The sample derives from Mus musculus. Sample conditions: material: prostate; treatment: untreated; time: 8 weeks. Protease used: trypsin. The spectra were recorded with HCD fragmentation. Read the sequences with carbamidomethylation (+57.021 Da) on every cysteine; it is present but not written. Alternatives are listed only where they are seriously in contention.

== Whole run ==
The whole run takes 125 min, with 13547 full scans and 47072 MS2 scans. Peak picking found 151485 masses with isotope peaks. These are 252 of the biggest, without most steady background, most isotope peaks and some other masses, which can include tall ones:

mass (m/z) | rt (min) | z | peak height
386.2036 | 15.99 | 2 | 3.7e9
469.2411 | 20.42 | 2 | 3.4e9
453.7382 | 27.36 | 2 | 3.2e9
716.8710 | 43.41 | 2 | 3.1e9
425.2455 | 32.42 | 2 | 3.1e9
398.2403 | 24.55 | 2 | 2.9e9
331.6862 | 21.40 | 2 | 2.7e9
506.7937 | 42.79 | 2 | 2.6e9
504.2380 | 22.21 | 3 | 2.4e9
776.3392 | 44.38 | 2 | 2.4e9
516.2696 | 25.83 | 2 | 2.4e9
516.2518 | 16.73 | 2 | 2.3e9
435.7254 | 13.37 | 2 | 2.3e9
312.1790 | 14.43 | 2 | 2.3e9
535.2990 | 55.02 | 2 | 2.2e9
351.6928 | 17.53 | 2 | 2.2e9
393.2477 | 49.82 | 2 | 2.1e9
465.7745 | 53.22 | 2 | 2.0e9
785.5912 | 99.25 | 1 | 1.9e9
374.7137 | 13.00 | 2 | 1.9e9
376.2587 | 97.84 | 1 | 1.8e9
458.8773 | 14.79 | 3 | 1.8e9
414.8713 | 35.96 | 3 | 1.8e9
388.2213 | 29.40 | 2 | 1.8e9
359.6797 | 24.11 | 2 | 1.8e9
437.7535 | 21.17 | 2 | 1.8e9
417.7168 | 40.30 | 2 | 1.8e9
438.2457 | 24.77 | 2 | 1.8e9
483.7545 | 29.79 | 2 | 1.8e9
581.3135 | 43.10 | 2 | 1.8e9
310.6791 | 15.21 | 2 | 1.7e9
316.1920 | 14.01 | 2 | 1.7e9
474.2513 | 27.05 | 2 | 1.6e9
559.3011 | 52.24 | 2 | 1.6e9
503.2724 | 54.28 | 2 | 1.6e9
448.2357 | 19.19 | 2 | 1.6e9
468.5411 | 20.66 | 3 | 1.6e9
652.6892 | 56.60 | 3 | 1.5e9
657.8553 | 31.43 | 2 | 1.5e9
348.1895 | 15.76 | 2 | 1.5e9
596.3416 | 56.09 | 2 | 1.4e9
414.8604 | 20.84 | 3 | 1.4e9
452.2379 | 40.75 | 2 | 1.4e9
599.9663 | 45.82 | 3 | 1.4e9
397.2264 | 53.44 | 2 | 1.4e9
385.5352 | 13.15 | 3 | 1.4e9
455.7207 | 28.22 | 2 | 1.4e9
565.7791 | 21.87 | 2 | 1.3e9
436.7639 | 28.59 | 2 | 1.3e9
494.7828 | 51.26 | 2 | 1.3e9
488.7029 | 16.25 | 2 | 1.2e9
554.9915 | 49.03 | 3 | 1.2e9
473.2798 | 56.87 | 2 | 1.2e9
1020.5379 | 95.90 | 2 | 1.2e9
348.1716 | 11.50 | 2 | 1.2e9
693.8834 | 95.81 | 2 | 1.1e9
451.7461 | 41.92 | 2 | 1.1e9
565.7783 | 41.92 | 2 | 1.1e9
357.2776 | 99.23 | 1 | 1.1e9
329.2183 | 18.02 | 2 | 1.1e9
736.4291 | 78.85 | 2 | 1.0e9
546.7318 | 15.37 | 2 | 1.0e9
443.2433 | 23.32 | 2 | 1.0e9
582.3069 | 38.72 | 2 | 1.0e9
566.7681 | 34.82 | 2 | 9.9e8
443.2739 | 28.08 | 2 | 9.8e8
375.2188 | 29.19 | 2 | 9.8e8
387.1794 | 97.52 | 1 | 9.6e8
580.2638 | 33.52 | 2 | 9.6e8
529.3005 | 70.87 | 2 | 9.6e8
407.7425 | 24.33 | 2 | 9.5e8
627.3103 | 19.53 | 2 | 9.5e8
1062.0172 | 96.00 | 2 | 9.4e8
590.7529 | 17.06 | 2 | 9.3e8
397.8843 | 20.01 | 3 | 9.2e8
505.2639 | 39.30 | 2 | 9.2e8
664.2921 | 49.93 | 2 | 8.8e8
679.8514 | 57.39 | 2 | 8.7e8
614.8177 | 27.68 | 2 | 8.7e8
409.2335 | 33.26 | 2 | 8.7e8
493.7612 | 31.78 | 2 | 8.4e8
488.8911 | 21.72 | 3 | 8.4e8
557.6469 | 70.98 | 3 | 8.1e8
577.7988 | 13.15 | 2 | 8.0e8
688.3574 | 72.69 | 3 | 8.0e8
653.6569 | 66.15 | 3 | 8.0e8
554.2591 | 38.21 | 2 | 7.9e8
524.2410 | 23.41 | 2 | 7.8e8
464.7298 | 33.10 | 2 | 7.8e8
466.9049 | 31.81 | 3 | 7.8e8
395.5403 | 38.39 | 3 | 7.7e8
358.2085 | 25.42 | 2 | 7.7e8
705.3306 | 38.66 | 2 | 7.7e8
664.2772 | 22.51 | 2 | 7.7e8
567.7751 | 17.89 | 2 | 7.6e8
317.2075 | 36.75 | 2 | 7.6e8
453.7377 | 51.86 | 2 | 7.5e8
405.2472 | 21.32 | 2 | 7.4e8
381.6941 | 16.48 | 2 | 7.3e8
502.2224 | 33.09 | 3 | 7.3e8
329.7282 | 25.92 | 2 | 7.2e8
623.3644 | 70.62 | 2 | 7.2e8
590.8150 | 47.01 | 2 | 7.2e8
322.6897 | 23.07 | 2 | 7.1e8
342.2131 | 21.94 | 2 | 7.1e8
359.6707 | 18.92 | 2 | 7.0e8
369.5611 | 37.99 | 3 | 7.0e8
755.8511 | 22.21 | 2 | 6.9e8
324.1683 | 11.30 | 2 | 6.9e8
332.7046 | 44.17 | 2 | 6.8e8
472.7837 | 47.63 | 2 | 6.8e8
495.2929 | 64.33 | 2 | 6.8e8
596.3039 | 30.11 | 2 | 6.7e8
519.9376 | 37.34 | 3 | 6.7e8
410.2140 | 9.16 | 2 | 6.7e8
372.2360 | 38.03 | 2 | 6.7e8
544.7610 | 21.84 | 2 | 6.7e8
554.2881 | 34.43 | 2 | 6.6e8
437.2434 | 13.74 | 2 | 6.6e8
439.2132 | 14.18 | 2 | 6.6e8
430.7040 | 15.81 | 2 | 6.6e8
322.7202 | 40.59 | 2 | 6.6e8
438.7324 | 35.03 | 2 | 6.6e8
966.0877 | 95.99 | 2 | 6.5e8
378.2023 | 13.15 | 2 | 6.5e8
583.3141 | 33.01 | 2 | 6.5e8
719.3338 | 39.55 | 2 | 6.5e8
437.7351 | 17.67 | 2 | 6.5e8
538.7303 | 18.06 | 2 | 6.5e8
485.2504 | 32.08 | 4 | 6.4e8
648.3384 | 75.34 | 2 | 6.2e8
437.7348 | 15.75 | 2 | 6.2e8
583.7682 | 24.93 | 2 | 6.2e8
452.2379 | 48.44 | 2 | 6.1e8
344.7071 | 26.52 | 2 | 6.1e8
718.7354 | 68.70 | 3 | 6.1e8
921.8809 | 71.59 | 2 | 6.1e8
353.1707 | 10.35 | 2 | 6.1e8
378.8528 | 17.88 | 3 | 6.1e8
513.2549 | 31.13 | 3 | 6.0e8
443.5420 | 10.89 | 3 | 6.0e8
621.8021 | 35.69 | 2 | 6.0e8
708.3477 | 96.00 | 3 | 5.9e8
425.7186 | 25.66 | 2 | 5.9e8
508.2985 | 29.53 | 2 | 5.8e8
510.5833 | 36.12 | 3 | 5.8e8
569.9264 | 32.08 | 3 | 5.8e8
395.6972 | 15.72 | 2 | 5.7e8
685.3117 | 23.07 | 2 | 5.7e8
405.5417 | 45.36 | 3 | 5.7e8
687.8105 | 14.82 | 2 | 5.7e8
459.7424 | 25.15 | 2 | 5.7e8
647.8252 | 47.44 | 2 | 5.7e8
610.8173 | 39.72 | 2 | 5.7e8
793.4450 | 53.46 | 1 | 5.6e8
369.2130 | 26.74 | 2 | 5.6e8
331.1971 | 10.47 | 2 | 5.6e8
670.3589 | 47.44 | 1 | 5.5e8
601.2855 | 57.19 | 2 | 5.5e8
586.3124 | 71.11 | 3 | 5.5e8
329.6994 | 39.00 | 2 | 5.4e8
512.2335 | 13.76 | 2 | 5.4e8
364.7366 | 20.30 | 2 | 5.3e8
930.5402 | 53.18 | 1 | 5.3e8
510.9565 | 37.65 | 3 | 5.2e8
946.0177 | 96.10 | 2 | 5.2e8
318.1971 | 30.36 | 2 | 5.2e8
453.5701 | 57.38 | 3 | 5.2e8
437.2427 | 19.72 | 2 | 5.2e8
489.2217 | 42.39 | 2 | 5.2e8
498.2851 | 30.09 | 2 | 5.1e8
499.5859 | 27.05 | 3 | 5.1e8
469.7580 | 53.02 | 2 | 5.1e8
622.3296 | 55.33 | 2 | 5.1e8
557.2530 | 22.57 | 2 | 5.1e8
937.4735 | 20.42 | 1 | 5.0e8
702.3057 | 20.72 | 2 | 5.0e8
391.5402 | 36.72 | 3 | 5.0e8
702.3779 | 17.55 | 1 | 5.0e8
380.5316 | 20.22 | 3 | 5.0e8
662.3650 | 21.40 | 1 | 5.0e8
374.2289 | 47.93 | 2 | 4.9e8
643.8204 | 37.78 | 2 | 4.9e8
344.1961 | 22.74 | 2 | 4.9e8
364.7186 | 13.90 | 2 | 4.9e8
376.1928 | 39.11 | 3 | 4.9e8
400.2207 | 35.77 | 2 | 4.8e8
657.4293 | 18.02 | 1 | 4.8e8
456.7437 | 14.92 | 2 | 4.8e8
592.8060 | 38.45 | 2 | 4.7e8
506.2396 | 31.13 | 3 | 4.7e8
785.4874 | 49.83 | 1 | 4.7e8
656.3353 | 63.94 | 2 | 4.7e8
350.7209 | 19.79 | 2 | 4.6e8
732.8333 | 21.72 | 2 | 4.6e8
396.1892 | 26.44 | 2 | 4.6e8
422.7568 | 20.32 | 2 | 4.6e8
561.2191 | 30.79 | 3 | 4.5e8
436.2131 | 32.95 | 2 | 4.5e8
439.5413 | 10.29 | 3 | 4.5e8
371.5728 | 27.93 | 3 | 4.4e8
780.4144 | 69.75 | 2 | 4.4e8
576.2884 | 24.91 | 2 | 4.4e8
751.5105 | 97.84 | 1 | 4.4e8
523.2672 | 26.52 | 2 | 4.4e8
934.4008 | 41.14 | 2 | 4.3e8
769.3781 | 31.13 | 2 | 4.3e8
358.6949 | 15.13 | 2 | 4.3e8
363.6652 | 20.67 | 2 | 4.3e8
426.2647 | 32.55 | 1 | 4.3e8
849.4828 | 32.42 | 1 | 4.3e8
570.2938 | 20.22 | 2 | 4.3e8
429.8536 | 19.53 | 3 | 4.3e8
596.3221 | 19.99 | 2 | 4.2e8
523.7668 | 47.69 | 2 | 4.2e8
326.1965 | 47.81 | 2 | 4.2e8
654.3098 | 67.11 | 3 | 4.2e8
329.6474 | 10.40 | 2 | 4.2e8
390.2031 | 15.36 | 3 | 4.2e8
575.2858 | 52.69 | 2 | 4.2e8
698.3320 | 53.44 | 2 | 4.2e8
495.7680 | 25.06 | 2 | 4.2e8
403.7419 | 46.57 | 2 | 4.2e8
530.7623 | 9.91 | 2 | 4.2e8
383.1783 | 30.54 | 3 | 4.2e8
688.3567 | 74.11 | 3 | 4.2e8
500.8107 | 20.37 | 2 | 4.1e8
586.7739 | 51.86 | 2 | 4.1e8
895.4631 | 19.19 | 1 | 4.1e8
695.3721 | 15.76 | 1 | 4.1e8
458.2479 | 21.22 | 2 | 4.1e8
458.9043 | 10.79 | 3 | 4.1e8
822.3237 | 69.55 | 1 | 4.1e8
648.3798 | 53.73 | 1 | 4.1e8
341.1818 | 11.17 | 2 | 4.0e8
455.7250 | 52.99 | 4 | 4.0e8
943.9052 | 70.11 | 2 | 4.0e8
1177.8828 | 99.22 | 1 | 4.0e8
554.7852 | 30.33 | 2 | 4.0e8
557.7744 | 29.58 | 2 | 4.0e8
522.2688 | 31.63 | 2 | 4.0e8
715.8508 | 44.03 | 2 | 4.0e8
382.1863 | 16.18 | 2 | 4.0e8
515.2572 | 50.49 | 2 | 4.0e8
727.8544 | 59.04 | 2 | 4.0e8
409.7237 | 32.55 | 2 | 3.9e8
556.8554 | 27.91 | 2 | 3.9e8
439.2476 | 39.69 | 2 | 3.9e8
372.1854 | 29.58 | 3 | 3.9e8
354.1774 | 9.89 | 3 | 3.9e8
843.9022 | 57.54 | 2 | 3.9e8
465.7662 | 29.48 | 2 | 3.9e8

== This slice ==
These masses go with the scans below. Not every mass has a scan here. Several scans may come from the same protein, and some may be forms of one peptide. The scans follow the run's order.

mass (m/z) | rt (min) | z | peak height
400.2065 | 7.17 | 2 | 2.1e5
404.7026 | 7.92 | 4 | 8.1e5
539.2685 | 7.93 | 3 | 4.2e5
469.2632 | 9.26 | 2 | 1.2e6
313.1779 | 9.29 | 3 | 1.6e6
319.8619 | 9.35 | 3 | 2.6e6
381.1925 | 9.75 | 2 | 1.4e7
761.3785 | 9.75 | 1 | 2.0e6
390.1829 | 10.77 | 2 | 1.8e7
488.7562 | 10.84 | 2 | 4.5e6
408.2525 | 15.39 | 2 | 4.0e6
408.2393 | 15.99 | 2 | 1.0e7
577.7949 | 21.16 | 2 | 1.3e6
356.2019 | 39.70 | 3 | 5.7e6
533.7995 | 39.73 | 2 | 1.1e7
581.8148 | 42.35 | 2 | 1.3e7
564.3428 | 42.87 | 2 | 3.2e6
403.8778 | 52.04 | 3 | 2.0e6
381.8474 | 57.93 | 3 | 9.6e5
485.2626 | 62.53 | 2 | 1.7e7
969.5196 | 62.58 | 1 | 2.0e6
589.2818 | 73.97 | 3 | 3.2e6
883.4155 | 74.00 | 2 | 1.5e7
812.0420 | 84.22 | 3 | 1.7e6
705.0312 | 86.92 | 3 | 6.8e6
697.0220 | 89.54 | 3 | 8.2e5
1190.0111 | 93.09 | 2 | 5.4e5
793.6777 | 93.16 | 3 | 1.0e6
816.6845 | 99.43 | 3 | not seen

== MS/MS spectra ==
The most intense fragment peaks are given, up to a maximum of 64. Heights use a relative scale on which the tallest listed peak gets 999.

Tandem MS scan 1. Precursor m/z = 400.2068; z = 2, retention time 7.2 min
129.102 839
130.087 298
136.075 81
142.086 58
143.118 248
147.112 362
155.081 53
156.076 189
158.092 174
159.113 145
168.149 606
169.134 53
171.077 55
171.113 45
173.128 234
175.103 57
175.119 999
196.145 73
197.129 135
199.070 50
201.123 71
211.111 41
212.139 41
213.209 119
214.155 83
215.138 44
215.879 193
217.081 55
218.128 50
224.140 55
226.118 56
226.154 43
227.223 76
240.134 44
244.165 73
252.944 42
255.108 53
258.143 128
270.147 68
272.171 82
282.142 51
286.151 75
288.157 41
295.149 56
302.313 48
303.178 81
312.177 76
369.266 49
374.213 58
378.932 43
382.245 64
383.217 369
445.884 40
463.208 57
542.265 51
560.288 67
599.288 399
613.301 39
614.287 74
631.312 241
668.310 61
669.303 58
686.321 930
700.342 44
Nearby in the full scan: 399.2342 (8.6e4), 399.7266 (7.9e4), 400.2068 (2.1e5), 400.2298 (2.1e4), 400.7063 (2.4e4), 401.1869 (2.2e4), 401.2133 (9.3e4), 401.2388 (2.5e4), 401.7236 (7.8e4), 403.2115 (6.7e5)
Fragment ions:
175.119,y1 +R
312.177,y2 +H
383.217,y3 +A
599.288,y5 +SE
686.321,y6 +S
201.123,b2 +IS
288.157,b3 +S
158.092,y1-NH3
295.149,y2-NH3
668.310,y6-H2O
669.303,y6-NH3
270.147,b3-H2O
173.128,a2
Top candidate: ISSEAHR
Probability: 0.98

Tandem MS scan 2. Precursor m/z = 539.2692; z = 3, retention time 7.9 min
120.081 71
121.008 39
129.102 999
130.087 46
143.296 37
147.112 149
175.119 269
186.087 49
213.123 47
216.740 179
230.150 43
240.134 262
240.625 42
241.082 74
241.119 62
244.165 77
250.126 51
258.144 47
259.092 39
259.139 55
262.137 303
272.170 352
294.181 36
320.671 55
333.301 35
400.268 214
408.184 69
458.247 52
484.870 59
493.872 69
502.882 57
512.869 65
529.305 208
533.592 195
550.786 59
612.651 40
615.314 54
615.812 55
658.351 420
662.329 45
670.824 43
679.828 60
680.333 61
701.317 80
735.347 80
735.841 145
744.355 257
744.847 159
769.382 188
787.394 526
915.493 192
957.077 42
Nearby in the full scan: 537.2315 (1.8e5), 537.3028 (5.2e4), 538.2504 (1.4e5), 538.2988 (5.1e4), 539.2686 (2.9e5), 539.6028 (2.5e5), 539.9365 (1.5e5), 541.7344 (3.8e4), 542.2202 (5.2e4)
Fragment ions:
175.119,y1 +R
272.170,y2 +P
400.268,y3 +K
529.305,y4 +E
658.351,y5 +E
787.394,y6 +E
915.493,y7 +K
458.247,y7^2+
550.786,y9^2+ +GQ
615.314,y10^2+ +E
679.828,y11^2+ +E
744.355,y12^2+ +E
258.144,b2 +KE
701.317,b6
320.671,y5-H2O^2+
769.382,y6-H2O
670.824,y11-H2O^2+
735.347,y12-H2O^2+
735.841,y12-NH3^2+
240.134,b2-H2O
241.119,b2-NH3
230.150,a2
533.592,precursor-NH3^3+
186.087,int GQ
241.082,int EE-H2O
259.092,int EE
615.812,y10^2+ iso1
680.333,y11^2+ iso1
Top candidate: KEEEGQKEEEKPR
Probability: 0.99

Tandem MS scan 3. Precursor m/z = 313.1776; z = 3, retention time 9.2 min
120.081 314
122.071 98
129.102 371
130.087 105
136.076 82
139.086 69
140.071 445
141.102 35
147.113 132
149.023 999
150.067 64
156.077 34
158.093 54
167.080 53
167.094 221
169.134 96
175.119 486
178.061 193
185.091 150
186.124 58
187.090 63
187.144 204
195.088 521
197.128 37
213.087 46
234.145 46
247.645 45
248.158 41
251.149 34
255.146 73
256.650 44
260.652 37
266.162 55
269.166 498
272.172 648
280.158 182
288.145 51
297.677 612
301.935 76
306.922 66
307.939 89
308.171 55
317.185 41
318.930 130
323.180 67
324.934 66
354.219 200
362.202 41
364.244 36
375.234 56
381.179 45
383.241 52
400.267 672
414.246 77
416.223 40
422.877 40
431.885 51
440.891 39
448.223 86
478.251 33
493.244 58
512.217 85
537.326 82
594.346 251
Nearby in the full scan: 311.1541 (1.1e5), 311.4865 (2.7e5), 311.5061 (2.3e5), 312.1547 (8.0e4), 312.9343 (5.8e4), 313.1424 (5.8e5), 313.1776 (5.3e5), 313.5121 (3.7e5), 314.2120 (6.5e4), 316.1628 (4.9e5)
Fragment ions:
175.119,y1 +R
272.172,y2 +P
400.267,y3 +K
537.326,y4 +H
269.166,y4^2+
594.346,y5 +G
297.677,y5^2+
354.219,y6^2+ +L
158.093,y1-NH3
255.146,y2-NH3
383.241,y3-NH3
260.652,y4-NH3^2+
213.087,b2-H2O
308.171,int LGH
323.180,int GHK
Top candidate: ETLGHKPR
Probability: 0.99

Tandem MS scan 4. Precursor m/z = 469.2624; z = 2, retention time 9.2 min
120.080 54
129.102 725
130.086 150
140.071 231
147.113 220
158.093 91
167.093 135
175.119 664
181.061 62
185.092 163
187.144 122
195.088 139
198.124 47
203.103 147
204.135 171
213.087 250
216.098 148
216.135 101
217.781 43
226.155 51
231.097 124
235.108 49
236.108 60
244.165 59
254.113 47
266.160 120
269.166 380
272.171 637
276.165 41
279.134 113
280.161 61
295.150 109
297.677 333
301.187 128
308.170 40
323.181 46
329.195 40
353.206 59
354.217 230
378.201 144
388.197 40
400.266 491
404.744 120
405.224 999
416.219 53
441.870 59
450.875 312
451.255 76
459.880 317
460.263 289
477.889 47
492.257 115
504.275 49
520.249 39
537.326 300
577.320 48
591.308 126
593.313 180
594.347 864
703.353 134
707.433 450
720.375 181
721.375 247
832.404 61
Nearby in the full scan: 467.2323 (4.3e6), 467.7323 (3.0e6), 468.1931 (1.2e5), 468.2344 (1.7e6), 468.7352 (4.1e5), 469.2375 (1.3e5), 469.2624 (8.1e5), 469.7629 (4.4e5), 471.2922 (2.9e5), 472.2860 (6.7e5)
Same neutral mass as scan 3, at another charge and at about the same time. Shared peaks include scan 3's y1, y2, y3, y4, y4^2+, y5, y5^2+ and y6^2+.
Fragment ions:
175.119,y1 +R
272.171,y2 +P
400.266,y3 +K
537.326,y4 +H
269.166,y4^2+
594.347,y5 +G
297.677,y5^2+
707.433,y6 +L
354.217,y6^2+
404.744,y7^2+ +T
231.097,b2 +ET
158.093,y1-NH3
577.320,y5-NH3
213.087,b2-H2O
520.249,b5-H2O
203.103,a2
460.263,precursor-H2O^2+
167.093,int GH-CO
195.088,int GH
226.155,int KP
266.160,int HK
308.170,int LGH
323.181,int GHK
Top candidate: ETLGHKPR
Probability: 0.99

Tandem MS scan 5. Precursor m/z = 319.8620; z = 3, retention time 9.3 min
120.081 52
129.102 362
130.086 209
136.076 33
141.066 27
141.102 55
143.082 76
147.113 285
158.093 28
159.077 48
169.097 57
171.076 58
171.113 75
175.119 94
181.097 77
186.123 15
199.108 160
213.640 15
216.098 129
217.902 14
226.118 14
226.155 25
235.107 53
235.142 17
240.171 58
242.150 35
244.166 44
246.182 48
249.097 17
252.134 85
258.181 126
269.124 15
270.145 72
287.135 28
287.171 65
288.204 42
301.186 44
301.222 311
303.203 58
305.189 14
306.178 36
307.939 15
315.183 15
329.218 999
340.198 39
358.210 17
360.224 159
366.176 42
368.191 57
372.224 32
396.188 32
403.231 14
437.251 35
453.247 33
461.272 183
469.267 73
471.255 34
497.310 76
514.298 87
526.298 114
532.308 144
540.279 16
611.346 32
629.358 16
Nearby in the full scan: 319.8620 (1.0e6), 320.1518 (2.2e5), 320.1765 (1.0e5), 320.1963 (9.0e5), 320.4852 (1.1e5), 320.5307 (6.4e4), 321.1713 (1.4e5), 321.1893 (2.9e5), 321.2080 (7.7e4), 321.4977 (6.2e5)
Fragment ions:
147.113,y1 +K
244.166,y2 +P
301.186,y3 +G
629.358,y6 +QTV
315.183,y6^2+
329.218,b3 +KLS
129.102,y1-H2O
130.086,y1-NH3
226.155,y2-H2O
242.150,y5-H2O^2+
611.346,y6-H2O
306.178,y6-H2O^2+
301.222,a3
Top candidate: KLSQTVGPK
Probability: 0.50
Close rivals: LSPKASQVK (0.15); anything else (0.35)
The fragments do not clearly separate these candidates.

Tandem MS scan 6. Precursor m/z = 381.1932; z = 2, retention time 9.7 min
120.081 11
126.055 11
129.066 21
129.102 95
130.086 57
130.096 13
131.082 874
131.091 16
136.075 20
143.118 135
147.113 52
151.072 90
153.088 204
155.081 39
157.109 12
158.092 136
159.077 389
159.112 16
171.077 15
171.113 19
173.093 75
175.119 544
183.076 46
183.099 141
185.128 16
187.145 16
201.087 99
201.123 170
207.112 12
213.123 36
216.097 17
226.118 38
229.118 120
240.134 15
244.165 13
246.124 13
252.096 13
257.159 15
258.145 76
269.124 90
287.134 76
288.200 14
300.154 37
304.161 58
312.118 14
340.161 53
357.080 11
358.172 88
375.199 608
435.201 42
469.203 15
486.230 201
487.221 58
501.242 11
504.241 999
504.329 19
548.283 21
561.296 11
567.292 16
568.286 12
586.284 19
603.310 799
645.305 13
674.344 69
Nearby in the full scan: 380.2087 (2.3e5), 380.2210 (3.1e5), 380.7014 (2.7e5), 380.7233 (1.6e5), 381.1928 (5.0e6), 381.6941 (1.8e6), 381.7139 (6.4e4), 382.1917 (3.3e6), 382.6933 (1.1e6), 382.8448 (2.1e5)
Fragment ions:
175.119,y1 +R
304.161,y2 +E
375.199,y3 +A
504.241,y4 +E
603.310,y5 +V
674.344,y6 +A
159.077,b2 +SA
258.145,b3 +V
157.109,y1-H2O
158.092,y1-NH3
287.134,y2-NH3
358.172,y3-NH3
486.230,y4-H2O
586.284,y5-NH3
240.134,b3-H2O
131.082,a2
143.118,int AV-CO
171.113,int AV
173.093,int EA-CO
183.076,int EA-H2O
201.087,int EA
201.123,int VE-CO
229.118,int VE
300.154,int AVE
Top candidate: SAVEAER
Probability: 0.99

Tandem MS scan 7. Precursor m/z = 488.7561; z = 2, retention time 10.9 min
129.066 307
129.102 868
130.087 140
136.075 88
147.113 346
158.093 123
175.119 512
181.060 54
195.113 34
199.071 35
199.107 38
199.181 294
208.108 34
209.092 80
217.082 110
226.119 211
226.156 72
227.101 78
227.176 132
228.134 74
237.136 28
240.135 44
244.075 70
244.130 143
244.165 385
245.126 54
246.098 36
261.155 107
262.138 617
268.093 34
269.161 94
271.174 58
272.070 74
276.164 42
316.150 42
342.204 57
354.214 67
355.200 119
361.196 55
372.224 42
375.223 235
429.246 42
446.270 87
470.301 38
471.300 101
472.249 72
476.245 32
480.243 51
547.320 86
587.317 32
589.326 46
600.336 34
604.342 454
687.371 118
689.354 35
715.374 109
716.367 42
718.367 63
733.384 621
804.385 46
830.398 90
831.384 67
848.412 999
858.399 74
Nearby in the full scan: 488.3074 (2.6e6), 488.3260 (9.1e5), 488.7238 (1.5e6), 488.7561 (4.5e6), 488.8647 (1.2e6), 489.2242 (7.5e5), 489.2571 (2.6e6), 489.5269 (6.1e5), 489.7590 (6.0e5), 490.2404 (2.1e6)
Fragment ions:
175.119,y1 +R
446.270,y4 +GTL
547.320,y5 +T
604.342,y6 +G
733.384,y7 +E
848.412,y8 +D
244.130,b2 +KD
158.093,y1-NH3
271.174,y2-NH3
372.224,y3-NH3
429.246,y4-NH3
587.317,y6-NH3
715.374,y7-H2O
830.398,y8-H2O
831.384,y8-NH3
226.119,b2-H2O
227.101,b2-NH3
480.243,precursor-NH3^2+
Top candidate: KDEGTGTLR
Probability: 0.99

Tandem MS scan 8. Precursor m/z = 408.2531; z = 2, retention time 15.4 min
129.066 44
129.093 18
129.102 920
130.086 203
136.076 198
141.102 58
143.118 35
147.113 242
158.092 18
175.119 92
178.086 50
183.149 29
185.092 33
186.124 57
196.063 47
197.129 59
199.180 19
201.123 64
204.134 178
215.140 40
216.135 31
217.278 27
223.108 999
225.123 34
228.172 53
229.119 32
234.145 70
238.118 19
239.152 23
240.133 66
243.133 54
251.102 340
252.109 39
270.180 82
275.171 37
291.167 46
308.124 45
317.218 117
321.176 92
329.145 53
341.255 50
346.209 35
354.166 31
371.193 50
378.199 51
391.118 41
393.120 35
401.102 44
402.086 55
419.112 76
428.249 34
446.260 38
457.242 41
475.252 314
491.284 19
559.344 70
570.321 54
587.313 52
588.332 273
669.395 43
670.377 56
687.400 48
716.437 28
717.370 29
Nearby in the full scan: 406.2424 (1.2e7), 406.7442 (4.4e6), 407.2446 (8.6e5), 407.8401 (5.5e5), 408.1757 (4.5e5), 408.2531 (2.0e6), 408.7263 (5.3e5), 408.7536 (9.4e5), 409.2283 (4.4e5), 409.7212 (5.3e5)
Fragment ions:
147.113,y1 +K
204.134,y2 +G
317.218,y3 +L
446.260,y4 +E
559.344,y5 +L
687.400,y6 +Q
669.395,b6
129.102,y1-H2O
130.086,y1-NH3
186.124,y2-H2O
428.249,y4-H2O
670.377,y6-NH3
239.152,b2-H2O
240.133,b2-NH3
Top candidate: KQLELGK
Probability: 0.98
Further peaks fit a co-eluting peptide: VKLPSGSK, charge 2, m/z 408.25; its peaks: b2 228.172, y2 234.145, y3 291.167, b3 341.255, y4 378.199, y5 475.252, y6 588.332

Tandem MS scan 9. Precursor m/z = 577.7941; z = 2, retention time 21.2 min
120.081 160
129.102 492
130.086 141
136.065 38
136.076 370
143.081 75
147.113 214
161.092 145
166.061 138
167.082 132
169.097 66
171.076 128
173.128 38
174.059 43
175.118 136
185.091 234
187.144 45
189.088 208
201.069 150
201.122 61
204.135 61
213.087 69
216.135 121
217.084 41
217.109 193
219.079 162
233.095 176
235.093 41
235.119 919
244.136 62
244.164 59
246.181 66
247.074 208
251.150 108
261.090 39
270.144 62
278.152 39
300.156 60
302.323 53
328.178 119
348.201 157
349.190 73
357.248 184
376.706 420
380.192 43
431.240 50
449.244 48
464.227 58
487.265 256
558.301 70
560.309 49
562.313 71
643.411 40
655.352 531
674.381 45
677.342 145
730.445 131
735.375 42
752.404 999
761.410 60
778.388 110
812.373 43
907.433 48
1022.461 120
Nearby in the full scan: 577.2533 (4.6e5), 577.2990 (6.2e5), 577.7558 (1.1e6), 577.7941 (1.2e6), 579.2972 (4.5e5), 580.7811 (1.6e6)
Fragment ions:
175.118,y1 +R
487.265,y5
558.301,y6 +A
655.352,y7 +P
328.178,y7^2+
752.404,y8 +P
376.706,y8^2+
189.088,b2 +ST
735.375,y8-NH3
171.076,b2-H2O
270.144,b3-H2O
161.092,a2
Top candidate: STVDPPAPSAGR
Probability: 0.95

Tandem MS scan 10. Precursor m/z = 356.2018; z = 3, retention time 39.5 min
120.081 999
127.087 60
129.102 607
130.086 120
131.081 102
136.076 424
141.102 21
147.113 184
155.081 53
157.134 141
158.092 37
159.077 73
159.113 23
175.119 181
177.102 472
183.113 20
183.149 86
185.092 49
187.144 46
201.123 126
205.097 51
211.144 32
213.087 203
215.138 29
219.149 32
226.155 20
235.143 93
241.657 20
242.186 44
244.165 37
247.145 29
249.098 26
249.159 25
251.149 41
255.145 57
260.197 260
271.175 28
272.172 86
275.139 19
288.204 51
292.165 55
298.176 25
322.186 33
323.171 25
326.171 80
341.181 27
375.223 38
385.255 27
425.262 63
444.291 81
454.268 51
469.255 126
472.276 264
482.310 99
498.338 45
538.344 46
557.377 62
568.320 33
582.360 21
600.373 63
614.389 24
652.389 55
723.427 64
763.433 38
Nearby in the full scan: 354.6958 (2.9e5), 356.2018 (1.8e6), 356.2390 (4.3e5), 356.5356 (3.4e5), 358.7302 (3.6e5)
Fragment ions:
147.113,y1 +K
260.197,y2 +L
375.223,y3 +D
472.276,y4 +P
600.373,y5 +K
763.433,y6 +Y
205.097,b2 +GF
129.102,y1-H2O
130.086,y1-NH3
242.186,y2-H2O
454.268,y4-H2O
582.360,y5-H2O
177.102,a2
185.092,int PD-CO
213.087,int PD
219.149,int FV-CO
226.155,int KP
247.145,int FV
292.165,int YK
326.171,int PDL
341.181,int KPD
120.081,imm(F)
136.076,imm(Y)
Top candidate: GFVYKPDLK
Probability: 0.99

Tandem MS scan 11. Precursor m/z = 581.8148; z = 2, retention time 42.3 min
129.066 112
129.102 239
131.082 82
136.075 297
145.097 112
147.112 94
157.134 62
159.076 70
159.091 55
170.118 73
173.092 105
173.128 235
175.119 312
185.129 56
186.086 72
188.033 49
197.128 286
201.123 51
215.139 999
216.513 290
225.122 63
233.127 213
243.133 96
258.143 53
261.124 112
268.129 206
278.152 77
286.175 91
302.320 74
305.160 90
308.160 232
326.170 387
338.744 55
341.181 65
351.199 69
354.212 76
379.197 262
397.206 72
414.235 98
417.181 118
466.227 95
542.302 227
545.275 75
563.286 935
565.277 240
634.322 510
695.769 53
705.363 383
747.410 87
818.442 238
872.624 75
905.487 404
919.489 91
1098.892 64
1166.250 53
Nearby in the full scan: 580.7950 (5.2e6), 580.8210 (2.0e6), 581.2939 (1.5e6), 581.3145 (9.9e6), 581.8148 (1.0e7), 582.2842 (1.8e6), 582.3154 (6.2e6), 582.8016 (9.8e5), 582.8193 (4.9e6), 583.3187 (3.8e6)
Fragment ions:
147.112,y1 +K
278.152,y2 +M
379.197,y3 +T
466.227,y4 +S
563.286,y5 +P
634.322,y6 +A
747.410,y7 +L
818.442,y8 +A
919.489,y9 +T
243.133,b2 +EI
129.102,y1-H2O
261.124,y2-NH3
545.275,y5-H2O
225.122,b2-H2O
326.170,b3-H2O
397.206,b4-H2O
215.139,a2
145.097,int TA-CO
157.134,int AL-CO
173.092,int TA
185.129,int AL
286.175,int ITA
417.181,int PSTM
Top candidate: EITALAPSTMK at M+1
Probability: 0.90
Close rivals: KESALSTRDR (0.05)
The fragments do not clearly separate these candidates.

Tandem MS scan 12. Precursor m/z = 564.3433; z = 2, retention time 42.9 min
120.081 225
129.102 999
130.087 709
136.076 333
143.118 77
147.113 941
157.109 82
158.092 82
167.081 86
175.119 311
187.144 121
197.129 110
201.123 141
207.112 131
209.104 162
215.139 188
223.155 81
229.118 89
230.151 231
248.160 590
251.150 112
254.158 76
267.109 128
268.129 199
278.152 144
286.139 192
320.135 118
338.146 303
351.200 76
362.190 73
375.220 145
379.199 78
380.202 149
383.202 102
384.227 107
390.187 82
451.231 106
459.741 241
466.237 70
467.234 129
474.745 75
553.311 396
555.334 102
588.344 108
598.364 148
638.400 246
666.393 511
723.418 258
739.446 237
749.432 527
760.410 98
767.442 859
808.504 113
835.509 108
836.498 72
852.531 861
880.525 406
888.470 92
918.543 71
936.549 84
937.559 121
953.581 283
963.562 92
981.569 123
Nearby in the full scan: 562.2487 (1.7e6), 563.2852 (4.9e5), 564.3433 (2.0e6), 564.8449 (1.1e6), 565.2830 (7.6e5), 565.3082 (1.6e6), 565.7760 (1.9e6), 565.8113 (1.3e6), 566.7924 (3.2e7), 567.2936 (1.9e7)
Fragment ions:
147.113,y1 +K
248.160,y2 +T
254.158,b2 +RP
383.202,b3 +E
553.311,b5 +LG
666.393,b6 +I
767.442,b7 +T
384.227,b7^2+
880.525,b8 +L
981.569,b9 +T
129.102,y1-H2O
130.087,y1-NH3
230.151,y2-H2O
749.432,b7-H2O
375.220,b7-H2O^2+
963.562,b9-H2O
638.400,a6
739.446,a7
852.531,a8
953.581,a9
555.334,precursor-H2O^2+
187.144,int IT-CO
197.129,int IT-H2O
215.139,int IT
Top candidate: RPELGITLTK
Probability: 0.99

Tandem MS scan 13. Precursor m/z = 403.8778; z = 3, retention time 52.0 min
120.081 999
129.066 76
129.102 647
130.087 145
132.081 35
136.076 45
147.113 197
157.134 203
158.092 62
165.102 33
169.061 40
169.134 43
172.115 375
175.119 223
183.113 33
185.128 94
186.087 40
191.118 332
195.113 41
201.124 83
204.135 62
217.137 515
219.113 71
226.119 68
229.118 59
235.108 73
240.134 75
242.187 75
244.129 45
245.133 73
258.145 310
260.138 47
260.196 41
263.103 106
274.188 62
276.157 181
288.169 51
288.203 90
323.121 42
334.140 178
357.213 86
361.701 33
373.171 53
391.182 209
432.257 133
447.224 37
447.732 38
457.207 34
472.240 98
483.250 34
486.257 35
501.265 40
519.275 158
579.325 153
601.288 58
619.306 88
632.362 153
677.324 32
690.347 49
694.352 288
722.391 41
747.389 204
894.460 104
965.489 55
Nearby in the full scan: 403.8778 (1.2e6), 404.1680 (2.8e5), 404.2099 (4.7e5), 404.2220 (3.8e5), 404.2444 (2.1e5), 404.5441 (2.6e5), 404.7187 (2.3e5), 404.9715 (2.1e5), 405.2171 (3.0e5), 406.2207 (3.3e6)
Fragment ions:
147.113,y1 +K
276.157,y2 +E
391.182,y3 +D
519.275,y4 +K
260.138,y4^2+
632.362,y5 +L
747.389,y6 +D
894.460,y7 +F
447.732,y7^2+
965.489,y8 +A
483.250,y8^2+
245.133,b2 +ML
129.102,y1-H2O
130.087,y1-NH3
258.145,y2-H2O
373.171,y3-H2O
501.265,y4-H2O
217.137,a2
288.169,a3
157.134,int LA-CO
185.128,int LA
191.118,int AF-CO
201.124,int DL-CO
219.113,int AF
229.118,int DL
235.108,int FD-CO
242.187,int LK
244.129,int KD
263.103,int FD
334.140,int AFD
357.213,int DLK
447.224,int LAFD
472.240,int DLKD
486.257,int LKDE
120.081,imm(F)
Top candidate: MLAFDLKDEK
Probability: 0.99

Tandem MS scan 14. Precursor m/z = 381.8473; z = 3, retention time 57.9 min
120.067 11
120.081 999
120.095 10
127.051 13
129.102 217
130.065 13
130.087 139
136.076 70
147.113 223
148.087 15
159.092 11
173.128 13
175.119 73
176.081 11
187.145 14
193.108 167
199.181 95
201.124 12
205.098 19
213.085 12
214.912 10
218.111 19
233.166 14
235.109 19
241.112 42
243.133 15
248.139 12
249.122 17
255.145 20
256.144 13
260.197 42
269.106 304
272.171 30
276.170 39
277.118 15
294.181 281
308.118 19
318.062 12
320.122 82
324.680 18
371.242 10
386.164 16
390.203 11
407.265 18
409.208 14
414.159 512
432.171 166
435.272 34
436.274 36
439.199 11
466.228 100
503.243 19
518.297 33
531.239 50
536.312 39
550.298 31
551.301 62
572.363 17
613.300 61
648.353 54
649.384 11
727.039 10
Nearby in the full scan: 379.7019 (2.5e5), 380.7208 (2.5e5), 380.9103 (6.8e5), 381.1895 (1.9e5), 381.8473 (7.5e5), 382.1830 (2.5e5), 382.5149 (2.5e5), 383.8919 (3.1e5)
Fragment ions:
147.113,y1 +K
294.181,y2 +F
409.208,y3 +D
466.228,y4 +G
613.300,y5 +F
269.106,b2 +HM
432.171,b3 +Y
531.239,b4 +V
129.102,y1-H2O
130.087,y1-NH3
276.170,y2-H2O
414.159,b3-H2O
241.112,a2
503.243,a4
205.098,int FG
320.122,int FGD
120.081,imm(F)
136.076,imm(Y)
Top candidate: HMYVFGDFK
Probability: 0.99

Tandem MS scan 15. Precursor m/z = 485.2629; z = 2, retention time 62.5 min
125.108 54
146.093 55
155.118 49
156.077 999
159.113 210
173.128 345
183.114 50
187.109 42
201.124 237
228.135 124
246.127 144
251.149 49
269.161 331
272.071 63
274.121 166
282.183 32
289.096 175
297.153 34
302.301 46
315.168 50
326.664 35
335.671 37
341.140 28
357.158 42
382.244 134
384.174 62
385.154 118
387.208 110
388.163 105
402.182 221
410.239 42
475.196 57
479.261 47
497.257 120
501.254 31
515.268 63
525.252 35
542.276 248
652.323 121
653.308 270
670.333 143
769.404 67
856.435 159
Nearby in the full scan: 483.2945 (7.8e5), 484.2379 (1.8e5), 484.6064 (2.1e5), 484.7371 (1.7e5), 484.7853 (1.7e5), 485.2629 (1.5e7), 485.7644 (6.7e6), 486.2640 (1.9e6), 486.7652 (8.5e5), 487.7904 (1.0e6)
Fragment ions:
156.077,y1 +H
269.161,y2 +L
382.244,y3 +L
542.276,y4 +C
670.333,y5 +Q
335.671,y5^2+
769.404,y6 +V
856.435,y7 +S
201.124,b2 +LS
251.149,y2-H2O
653.308,y5-NH3
183.114,b2-H2O
282.183,b3-H2O
410.239,b4-H2O
173.128,a2
159.113,int SV-CO
187.109,int SV
228.135,int VQ
246.127,int CL-CO
274.121,int CL
289.096,int QC
315.168,int SVQ
387.208,int CLL
388.163,int VQC
402.182,int QCL
475.196,int SVQC
515.268,int QCLL
Top candidate: LSVQCLLH
Probability: 0.99

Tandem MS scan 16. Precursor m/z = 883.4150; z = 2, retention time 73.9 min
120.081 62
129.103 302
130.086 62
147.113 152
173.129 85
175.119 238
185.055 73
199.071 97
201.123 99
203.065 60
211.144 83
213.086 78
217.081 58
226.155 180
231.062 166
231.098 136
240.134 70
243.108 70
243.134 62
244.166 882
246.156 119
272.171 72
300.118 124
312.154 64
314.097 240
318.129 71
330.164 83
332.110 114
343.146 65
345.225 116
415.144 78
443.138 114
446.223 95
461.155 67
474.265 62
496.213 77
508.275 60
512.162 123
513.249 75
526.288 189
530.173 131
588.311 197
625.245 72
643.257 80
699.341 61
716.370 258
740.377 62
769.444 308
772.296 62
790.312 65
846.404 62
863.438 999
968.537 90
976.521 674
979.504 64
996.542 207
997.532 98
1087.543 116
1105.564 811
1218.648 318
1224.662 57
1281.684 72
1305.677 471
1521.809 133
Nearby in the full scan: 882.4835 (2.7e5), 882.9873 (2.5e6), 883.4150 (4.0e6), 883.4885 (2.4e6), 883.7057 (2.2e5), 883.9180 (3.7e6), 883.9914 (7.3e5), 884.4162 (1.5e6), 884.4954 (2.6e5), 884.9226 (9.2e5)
Fragment ions:
175.119,y1 +R
246.156,y2 +A
345.225,y3 +V
474.265,y4 +E
588.311,y5 +N
716.370,y6 +Q
863.438,y7 +F
976.521,y8 +I
1105.564,y9 +E
1218.648,y10 +L
1305.677,y11 +S
231.062,b2 +DD
332.110,b3 +T
461.155,b4 +E
790.312,b7 +SLE
699.341,y6-NH3
846.404,y7-NH3
314.097,b3-H2O
443.138,b4-H2O
530.173,b5-H2O
643.257,b6-H2O
772.296,b7-H2O
203.065,a2
173.129,int SL-CO
199.071,int DT-H2O
201.123,int SL
213.086,int TE-H2O
217.081,int DT
231.098,int TE
243.108,int QN
243.134,int LE
300.118,int TES-H2O
312.154,int ESL-H2O
318.129,int TES
330.164,int ESL
120.081,imm(F)
Top candidate: DDTESLEIFQNEVAR
Probability: 0.99

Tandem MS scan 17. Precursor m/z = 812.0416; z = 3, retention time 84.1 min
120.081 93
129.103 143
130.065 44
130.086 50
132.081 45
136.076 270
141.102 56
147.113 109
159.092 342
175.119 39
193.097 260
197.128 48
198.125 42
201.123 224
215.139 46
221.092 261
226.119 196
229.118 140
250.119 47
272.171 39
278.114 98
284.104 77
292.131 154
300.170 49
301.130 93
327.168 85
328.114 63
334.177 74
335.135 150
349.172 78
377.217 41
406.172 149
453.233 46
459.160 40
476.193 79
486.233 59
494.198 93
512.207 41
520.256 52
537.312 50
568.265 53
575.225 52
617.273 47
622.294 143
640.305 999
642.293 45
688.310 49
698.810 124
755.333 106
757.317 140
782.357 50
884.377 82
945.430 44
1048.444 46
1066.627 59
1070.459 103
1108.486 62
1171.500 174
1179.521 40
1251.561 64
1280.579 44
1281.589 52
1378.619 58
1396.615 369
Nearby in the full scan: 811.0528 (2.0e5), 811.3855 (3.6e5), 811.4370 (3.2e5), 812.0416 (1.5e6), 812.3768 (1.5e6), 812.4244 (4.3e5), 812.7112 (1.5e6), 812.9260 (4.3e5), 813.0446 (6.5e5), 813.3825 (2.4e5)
Fragment ions:
147.113,y1 +K
349.172,y3 +SD
486.233,y4 +H
640.305,y6 +PG
755.333,y7 +D
884.377,y8 +E
1070.459,y9 +W
1171.500,y10 +T
1396.615,y12 +PQ
698.810,y12^2+
221.092,b2 +GY
334.177,b3 +I
520.256,b4 +W
129.103,y1-H2O
130.086,y1-NH3
622.294,y6-H2O
782.357,y14-NH3^2+
617.273,b5-NH3
193.097,a2
198.125,int PQ-CO
226.119,int PQ
250.119,int NY-CO
278.114,int NY
292.131,int YGA
300.170,int IW
301.130,int WN
327.168,int PQT
335.135,int NYG
406.172,int NYGA
494.198,int PGHSD
642.293,int PQTWE
757.317,int PQTWED
136.076,imm(Y)
159.092,imm(W)
Top candidate: GYIWNYGAIPQTWEDPGHSDK
Probability: 0.99

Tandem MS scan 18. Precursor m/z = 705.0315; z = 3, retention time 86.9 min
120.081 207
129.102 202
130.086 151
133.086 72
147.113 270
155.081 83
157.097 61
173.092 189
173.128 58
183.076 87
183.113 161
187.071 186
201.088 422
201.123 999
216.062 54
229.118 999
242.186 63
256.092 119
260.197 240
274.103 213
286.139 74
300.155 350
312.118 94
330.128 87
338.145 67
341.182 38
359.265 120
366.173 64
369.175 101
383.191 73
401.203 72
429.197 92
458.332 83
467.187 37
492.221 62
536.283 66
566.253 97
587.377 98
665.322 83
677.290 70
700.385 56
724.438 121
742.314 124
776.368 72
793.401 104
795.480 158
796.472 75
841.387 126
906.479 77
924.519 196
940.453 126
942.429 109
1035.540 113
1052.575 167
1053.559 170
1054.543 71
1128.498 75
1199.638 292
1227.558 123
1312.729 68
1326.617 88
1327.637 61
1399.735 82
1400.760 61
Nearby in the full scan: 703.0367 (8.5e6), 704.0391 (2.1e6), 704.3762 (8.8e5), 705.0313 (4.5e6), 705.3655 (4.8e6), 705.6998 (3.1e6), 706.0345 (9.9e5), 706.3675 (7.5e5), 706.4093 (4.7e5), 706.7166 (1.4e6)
Fragment ions:
147.113,y1 +K
260.197,y2 +L
359.265,y3 +V
458.332,y4 +V
587.377,y5 +E
724.438,y6 +H
795.480,y7 +A
924.519,y8 +E
1052.575,y9 +Q
1199.638,y10 +F
1312.729,y11 +L
700.385,y12^2+ +S
229.118,b2 +VE
300.155,b3 +A
429.197,b4 +E
129.102,y1-H2O
130.086,y1-NH3
242.186,y2-H2O
1035.540,y9-NH3
201.123,a2
401.203,a4
157.097,int VG
173.092,int EA-CO
183.076,int EA-H2O
187.071,int GE
201.088,int EA
256.092,int GES-H2O
274.103,int GES
286.139,int EVG
312.118,int EAE-H2O
330.128,int EAE
338.145,int EAH
467.187,int EAHE
120.081,imm(F)
Top candidate: VEAEVGESLFQEAHEVVLK
Probability: 0.99

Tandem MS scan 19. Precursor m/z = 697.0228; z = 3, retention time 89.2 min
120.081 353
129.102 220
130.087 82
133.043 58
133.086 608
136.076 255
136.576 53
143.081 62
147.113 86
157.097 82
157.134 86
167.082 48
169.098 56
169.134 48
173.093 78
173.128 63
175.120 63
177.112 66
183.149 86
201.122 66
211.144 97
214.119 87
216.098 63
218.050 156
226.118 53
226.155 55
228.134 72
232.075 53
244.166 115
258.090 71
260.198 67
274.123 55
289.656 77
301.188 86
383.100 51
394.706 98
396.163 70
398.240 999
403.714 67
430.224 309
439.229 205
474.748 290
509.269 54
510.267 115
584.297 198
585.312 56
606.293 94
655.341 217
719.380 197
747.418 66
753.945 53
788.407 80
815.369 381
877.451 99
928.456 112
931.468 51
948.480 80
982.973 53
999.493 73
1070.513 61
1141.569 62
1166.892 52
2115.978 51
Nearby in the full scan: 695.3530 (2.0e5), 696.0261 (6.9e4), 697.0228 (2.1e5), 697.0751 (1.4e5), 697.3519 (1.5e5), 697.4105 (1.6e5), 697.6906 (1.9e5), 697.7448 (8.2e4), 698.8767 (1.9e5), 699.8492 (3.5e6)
Fragment ions:
147.113,y1 +K
244.166,y2 +P
301.188,y3 +G
398.240,y4 +P
584.297,y6 +GE
655.341,y7 +A
815.369,y8 +C
928.456,y9 +L
999.493,y10 +A
1141.569,y12 +AA
396.163,b4
606.293,b6 +PL
719.380,b7 +L
403.714,b8^2+ +S
877.451,b9 +A
439.229,b9^2+
948.480,b10 +A
474.748,b10^2+
510.267,b11^2+ +A
129.102,y1-H2O
130.087,y1-NH3
226.155,y2-H2O
509.269,y5-H2O
788.407,b8-H2O
394.706,b8-H2O^2+
430.224,b9-H2O^2+
931.468,b10-NH3
143.081,int AA
173.128,int LS-CO
183.149,int PL-CO
201.122,int LS
211.144,int PL
214.119,int AAA
232.075,int CA
274.123,int LC
133.043,imm(C(cam))
Top candidate: SHGNPLLSAAAAALCAGEPGPK
Probability: 0.99

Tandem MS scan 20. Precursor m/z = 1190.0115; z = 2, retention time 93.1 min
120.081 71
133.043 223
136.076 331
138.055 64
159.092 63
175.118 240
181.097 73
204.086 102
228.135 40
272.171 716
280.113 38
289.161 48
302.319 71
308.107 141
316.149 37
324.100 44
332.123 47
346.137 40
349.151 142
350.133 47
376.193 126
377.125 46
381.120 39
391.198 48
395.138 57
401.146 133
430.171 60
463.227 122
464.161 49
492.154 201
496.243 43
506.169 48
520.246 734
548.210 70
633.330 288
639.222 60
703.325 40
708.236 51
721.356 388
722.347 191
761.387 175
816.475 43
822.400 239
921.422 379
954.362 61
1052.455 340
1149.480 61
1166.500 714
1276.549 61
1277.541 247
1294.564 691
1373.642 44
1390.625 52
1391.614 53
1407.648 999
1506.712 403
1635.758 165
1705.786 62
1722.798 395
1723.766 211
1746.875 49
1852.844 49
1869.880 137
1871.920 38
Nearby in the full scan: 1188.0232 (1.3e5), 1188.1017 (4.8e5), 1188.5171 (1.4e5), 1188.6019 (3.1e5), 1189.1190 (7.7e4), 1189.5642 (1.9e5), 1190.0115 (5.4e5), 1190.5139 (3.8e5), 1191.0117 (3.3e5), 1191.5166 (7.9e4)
Fragment ions:
175.118,y1 +R
289.161,y2 +N
376.193,y3 +S
463.227,y4 +S
520.246,y5 +G
633.330,y6 +I
761.387,y7 +Q
921.422,y8 +C
1052.455,y9 +M
1166.500,y10 +N
1294.564,y11 +Q
1407.648,y12 +L
1506.712,y13 +V
1635.758,y14 +E
1722.798,y15 +S
350.133,b3 +EGY
1149.480,y10-NH3
1276.549,y11-H2O
1277.541,y11-NH3
1390.625,y12-NH3
1852.844,y16-NH3
332.123,b3-H2O
492.154,b4-H2O
639.222,b5-H2O
954.362,b8-H2O
280.113,int CF-CO
308.107,int CF
316.149,int SEV
324.100,int YC
346.137,int GSSN
377.125,int CFS-H2O
381.120,int GYC
395.138,int CFS
120.081,imm(F)
133.043,imm(C(cam))
136.076,imm(Y)
Top candidate: EGYCFSEVLQNMCQIGSSNR
Probability: 0.99

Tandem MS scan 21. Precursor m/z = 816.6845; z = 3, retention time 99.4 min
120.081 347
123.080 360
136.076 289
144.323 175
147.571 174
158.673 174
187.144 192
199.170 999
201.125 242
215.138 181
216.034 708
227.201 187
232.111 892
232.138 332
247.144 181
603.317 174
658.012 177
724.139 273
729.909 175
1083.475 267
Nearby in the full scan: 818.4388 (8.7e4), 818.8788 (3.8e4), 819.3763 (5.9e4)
Fragment ions: none made
Top candidate: unidentified

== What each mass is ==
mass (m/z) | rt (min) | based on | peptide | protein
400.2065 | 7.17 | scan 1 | ISSEAHR | Pepd
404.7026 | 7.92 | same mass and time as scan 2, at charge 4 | KEEEGQKEEEKPR | Psip1
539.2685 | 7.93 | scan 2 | KEEEGQKEEEKPR | Psip1
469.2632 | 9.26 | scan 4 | ETLGHKPR | Stt3b
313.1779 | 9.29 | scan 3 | ETLGHKPR | Stt3b
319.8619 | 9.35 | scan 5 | KLSQTVGPK (only a guess) | Naca, if the peptide is right
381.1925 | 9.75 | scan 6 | SAVEAER | Rpn1
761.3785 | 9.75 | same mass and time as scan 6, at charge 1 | SAVEAER | Rpn1
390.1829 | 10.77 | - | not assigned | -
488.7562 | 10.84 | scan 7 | KDEGTGTLR | Tln1
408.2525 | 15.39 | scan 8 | KQLELGK | Orm1
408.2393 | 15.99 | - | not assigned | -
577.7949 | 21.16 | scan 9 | STVDPPAPSAGR | Cct7
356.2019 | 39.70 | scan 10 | GFVYKPDLK | Fbn1
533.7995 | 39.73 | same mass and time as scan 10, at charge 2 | GFVYKPDLK | Fbn1
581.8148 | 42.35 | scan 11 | EITALAPSTMK at M+1 | Actb (or a close relative)
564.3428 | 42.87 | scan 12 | RPELGITLTK | Gyg1
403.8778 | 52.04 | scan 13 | MLAFDLKDEK | Orm1 (or a close relative)
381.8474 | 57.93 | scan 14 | HMYVFGDFK | Erp44
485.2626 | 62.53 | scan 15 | LSVQCLLH | Gstt3
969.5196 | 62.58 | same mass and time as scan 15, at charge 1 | LSVQCLLH | Gstt3
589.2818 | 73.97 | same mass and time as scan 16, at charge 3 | DDTESLEIFQNEVAR | Erp44
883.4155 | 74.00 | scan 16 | DDTESLEIFQNEVAR | Erp44
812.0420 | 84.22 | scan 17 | GYIWNYGAIPQTWEDPGHSDK | Ppa1
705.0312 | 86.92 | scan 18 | VEAEVGESLFQEAHEVVLK | Gstt3
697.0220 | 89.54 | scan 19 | SHGNPLLSAAAAALCAGEPGPK | Man2c1
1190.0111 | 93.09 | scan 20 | EGYCFSEVLQNMCQIGSSNR | Fbn1
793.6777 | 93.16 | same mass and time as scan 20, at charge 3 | EGYCFSEVLQNMCQIGSSNR | Fbn1
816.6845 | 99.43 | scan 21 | not assigned | -

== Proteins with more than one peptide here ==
- Scans 8 and 13: 2 peptides of Alpha-1-acid glycoprotein 1 (Orm1, Q60590). These scans cover residues 130-139 and 190-196 of its 207 residues. 1 of the peptides could also come from a close relative.
- Scans 10 and 20: 2 peptides of Fibrillin-1 (Fbn1, Q61554). These scans cover residues 797-805 and 2338-2357 of its 2873 residues.
- Scans 14 and 16: 2 peptides of Endoplasmic reticulum resident protein 44 (Erp44, Q9D1Q6). These scans cover residues 271-285 and 328-336 of its 406 residues.
- Scans 15 and 18: 2 peptides of Glutathione S-transferase theta-3 (Gstt3, Q99L20). These scans cover residues 198-216 and 234-241 of its 241 residues.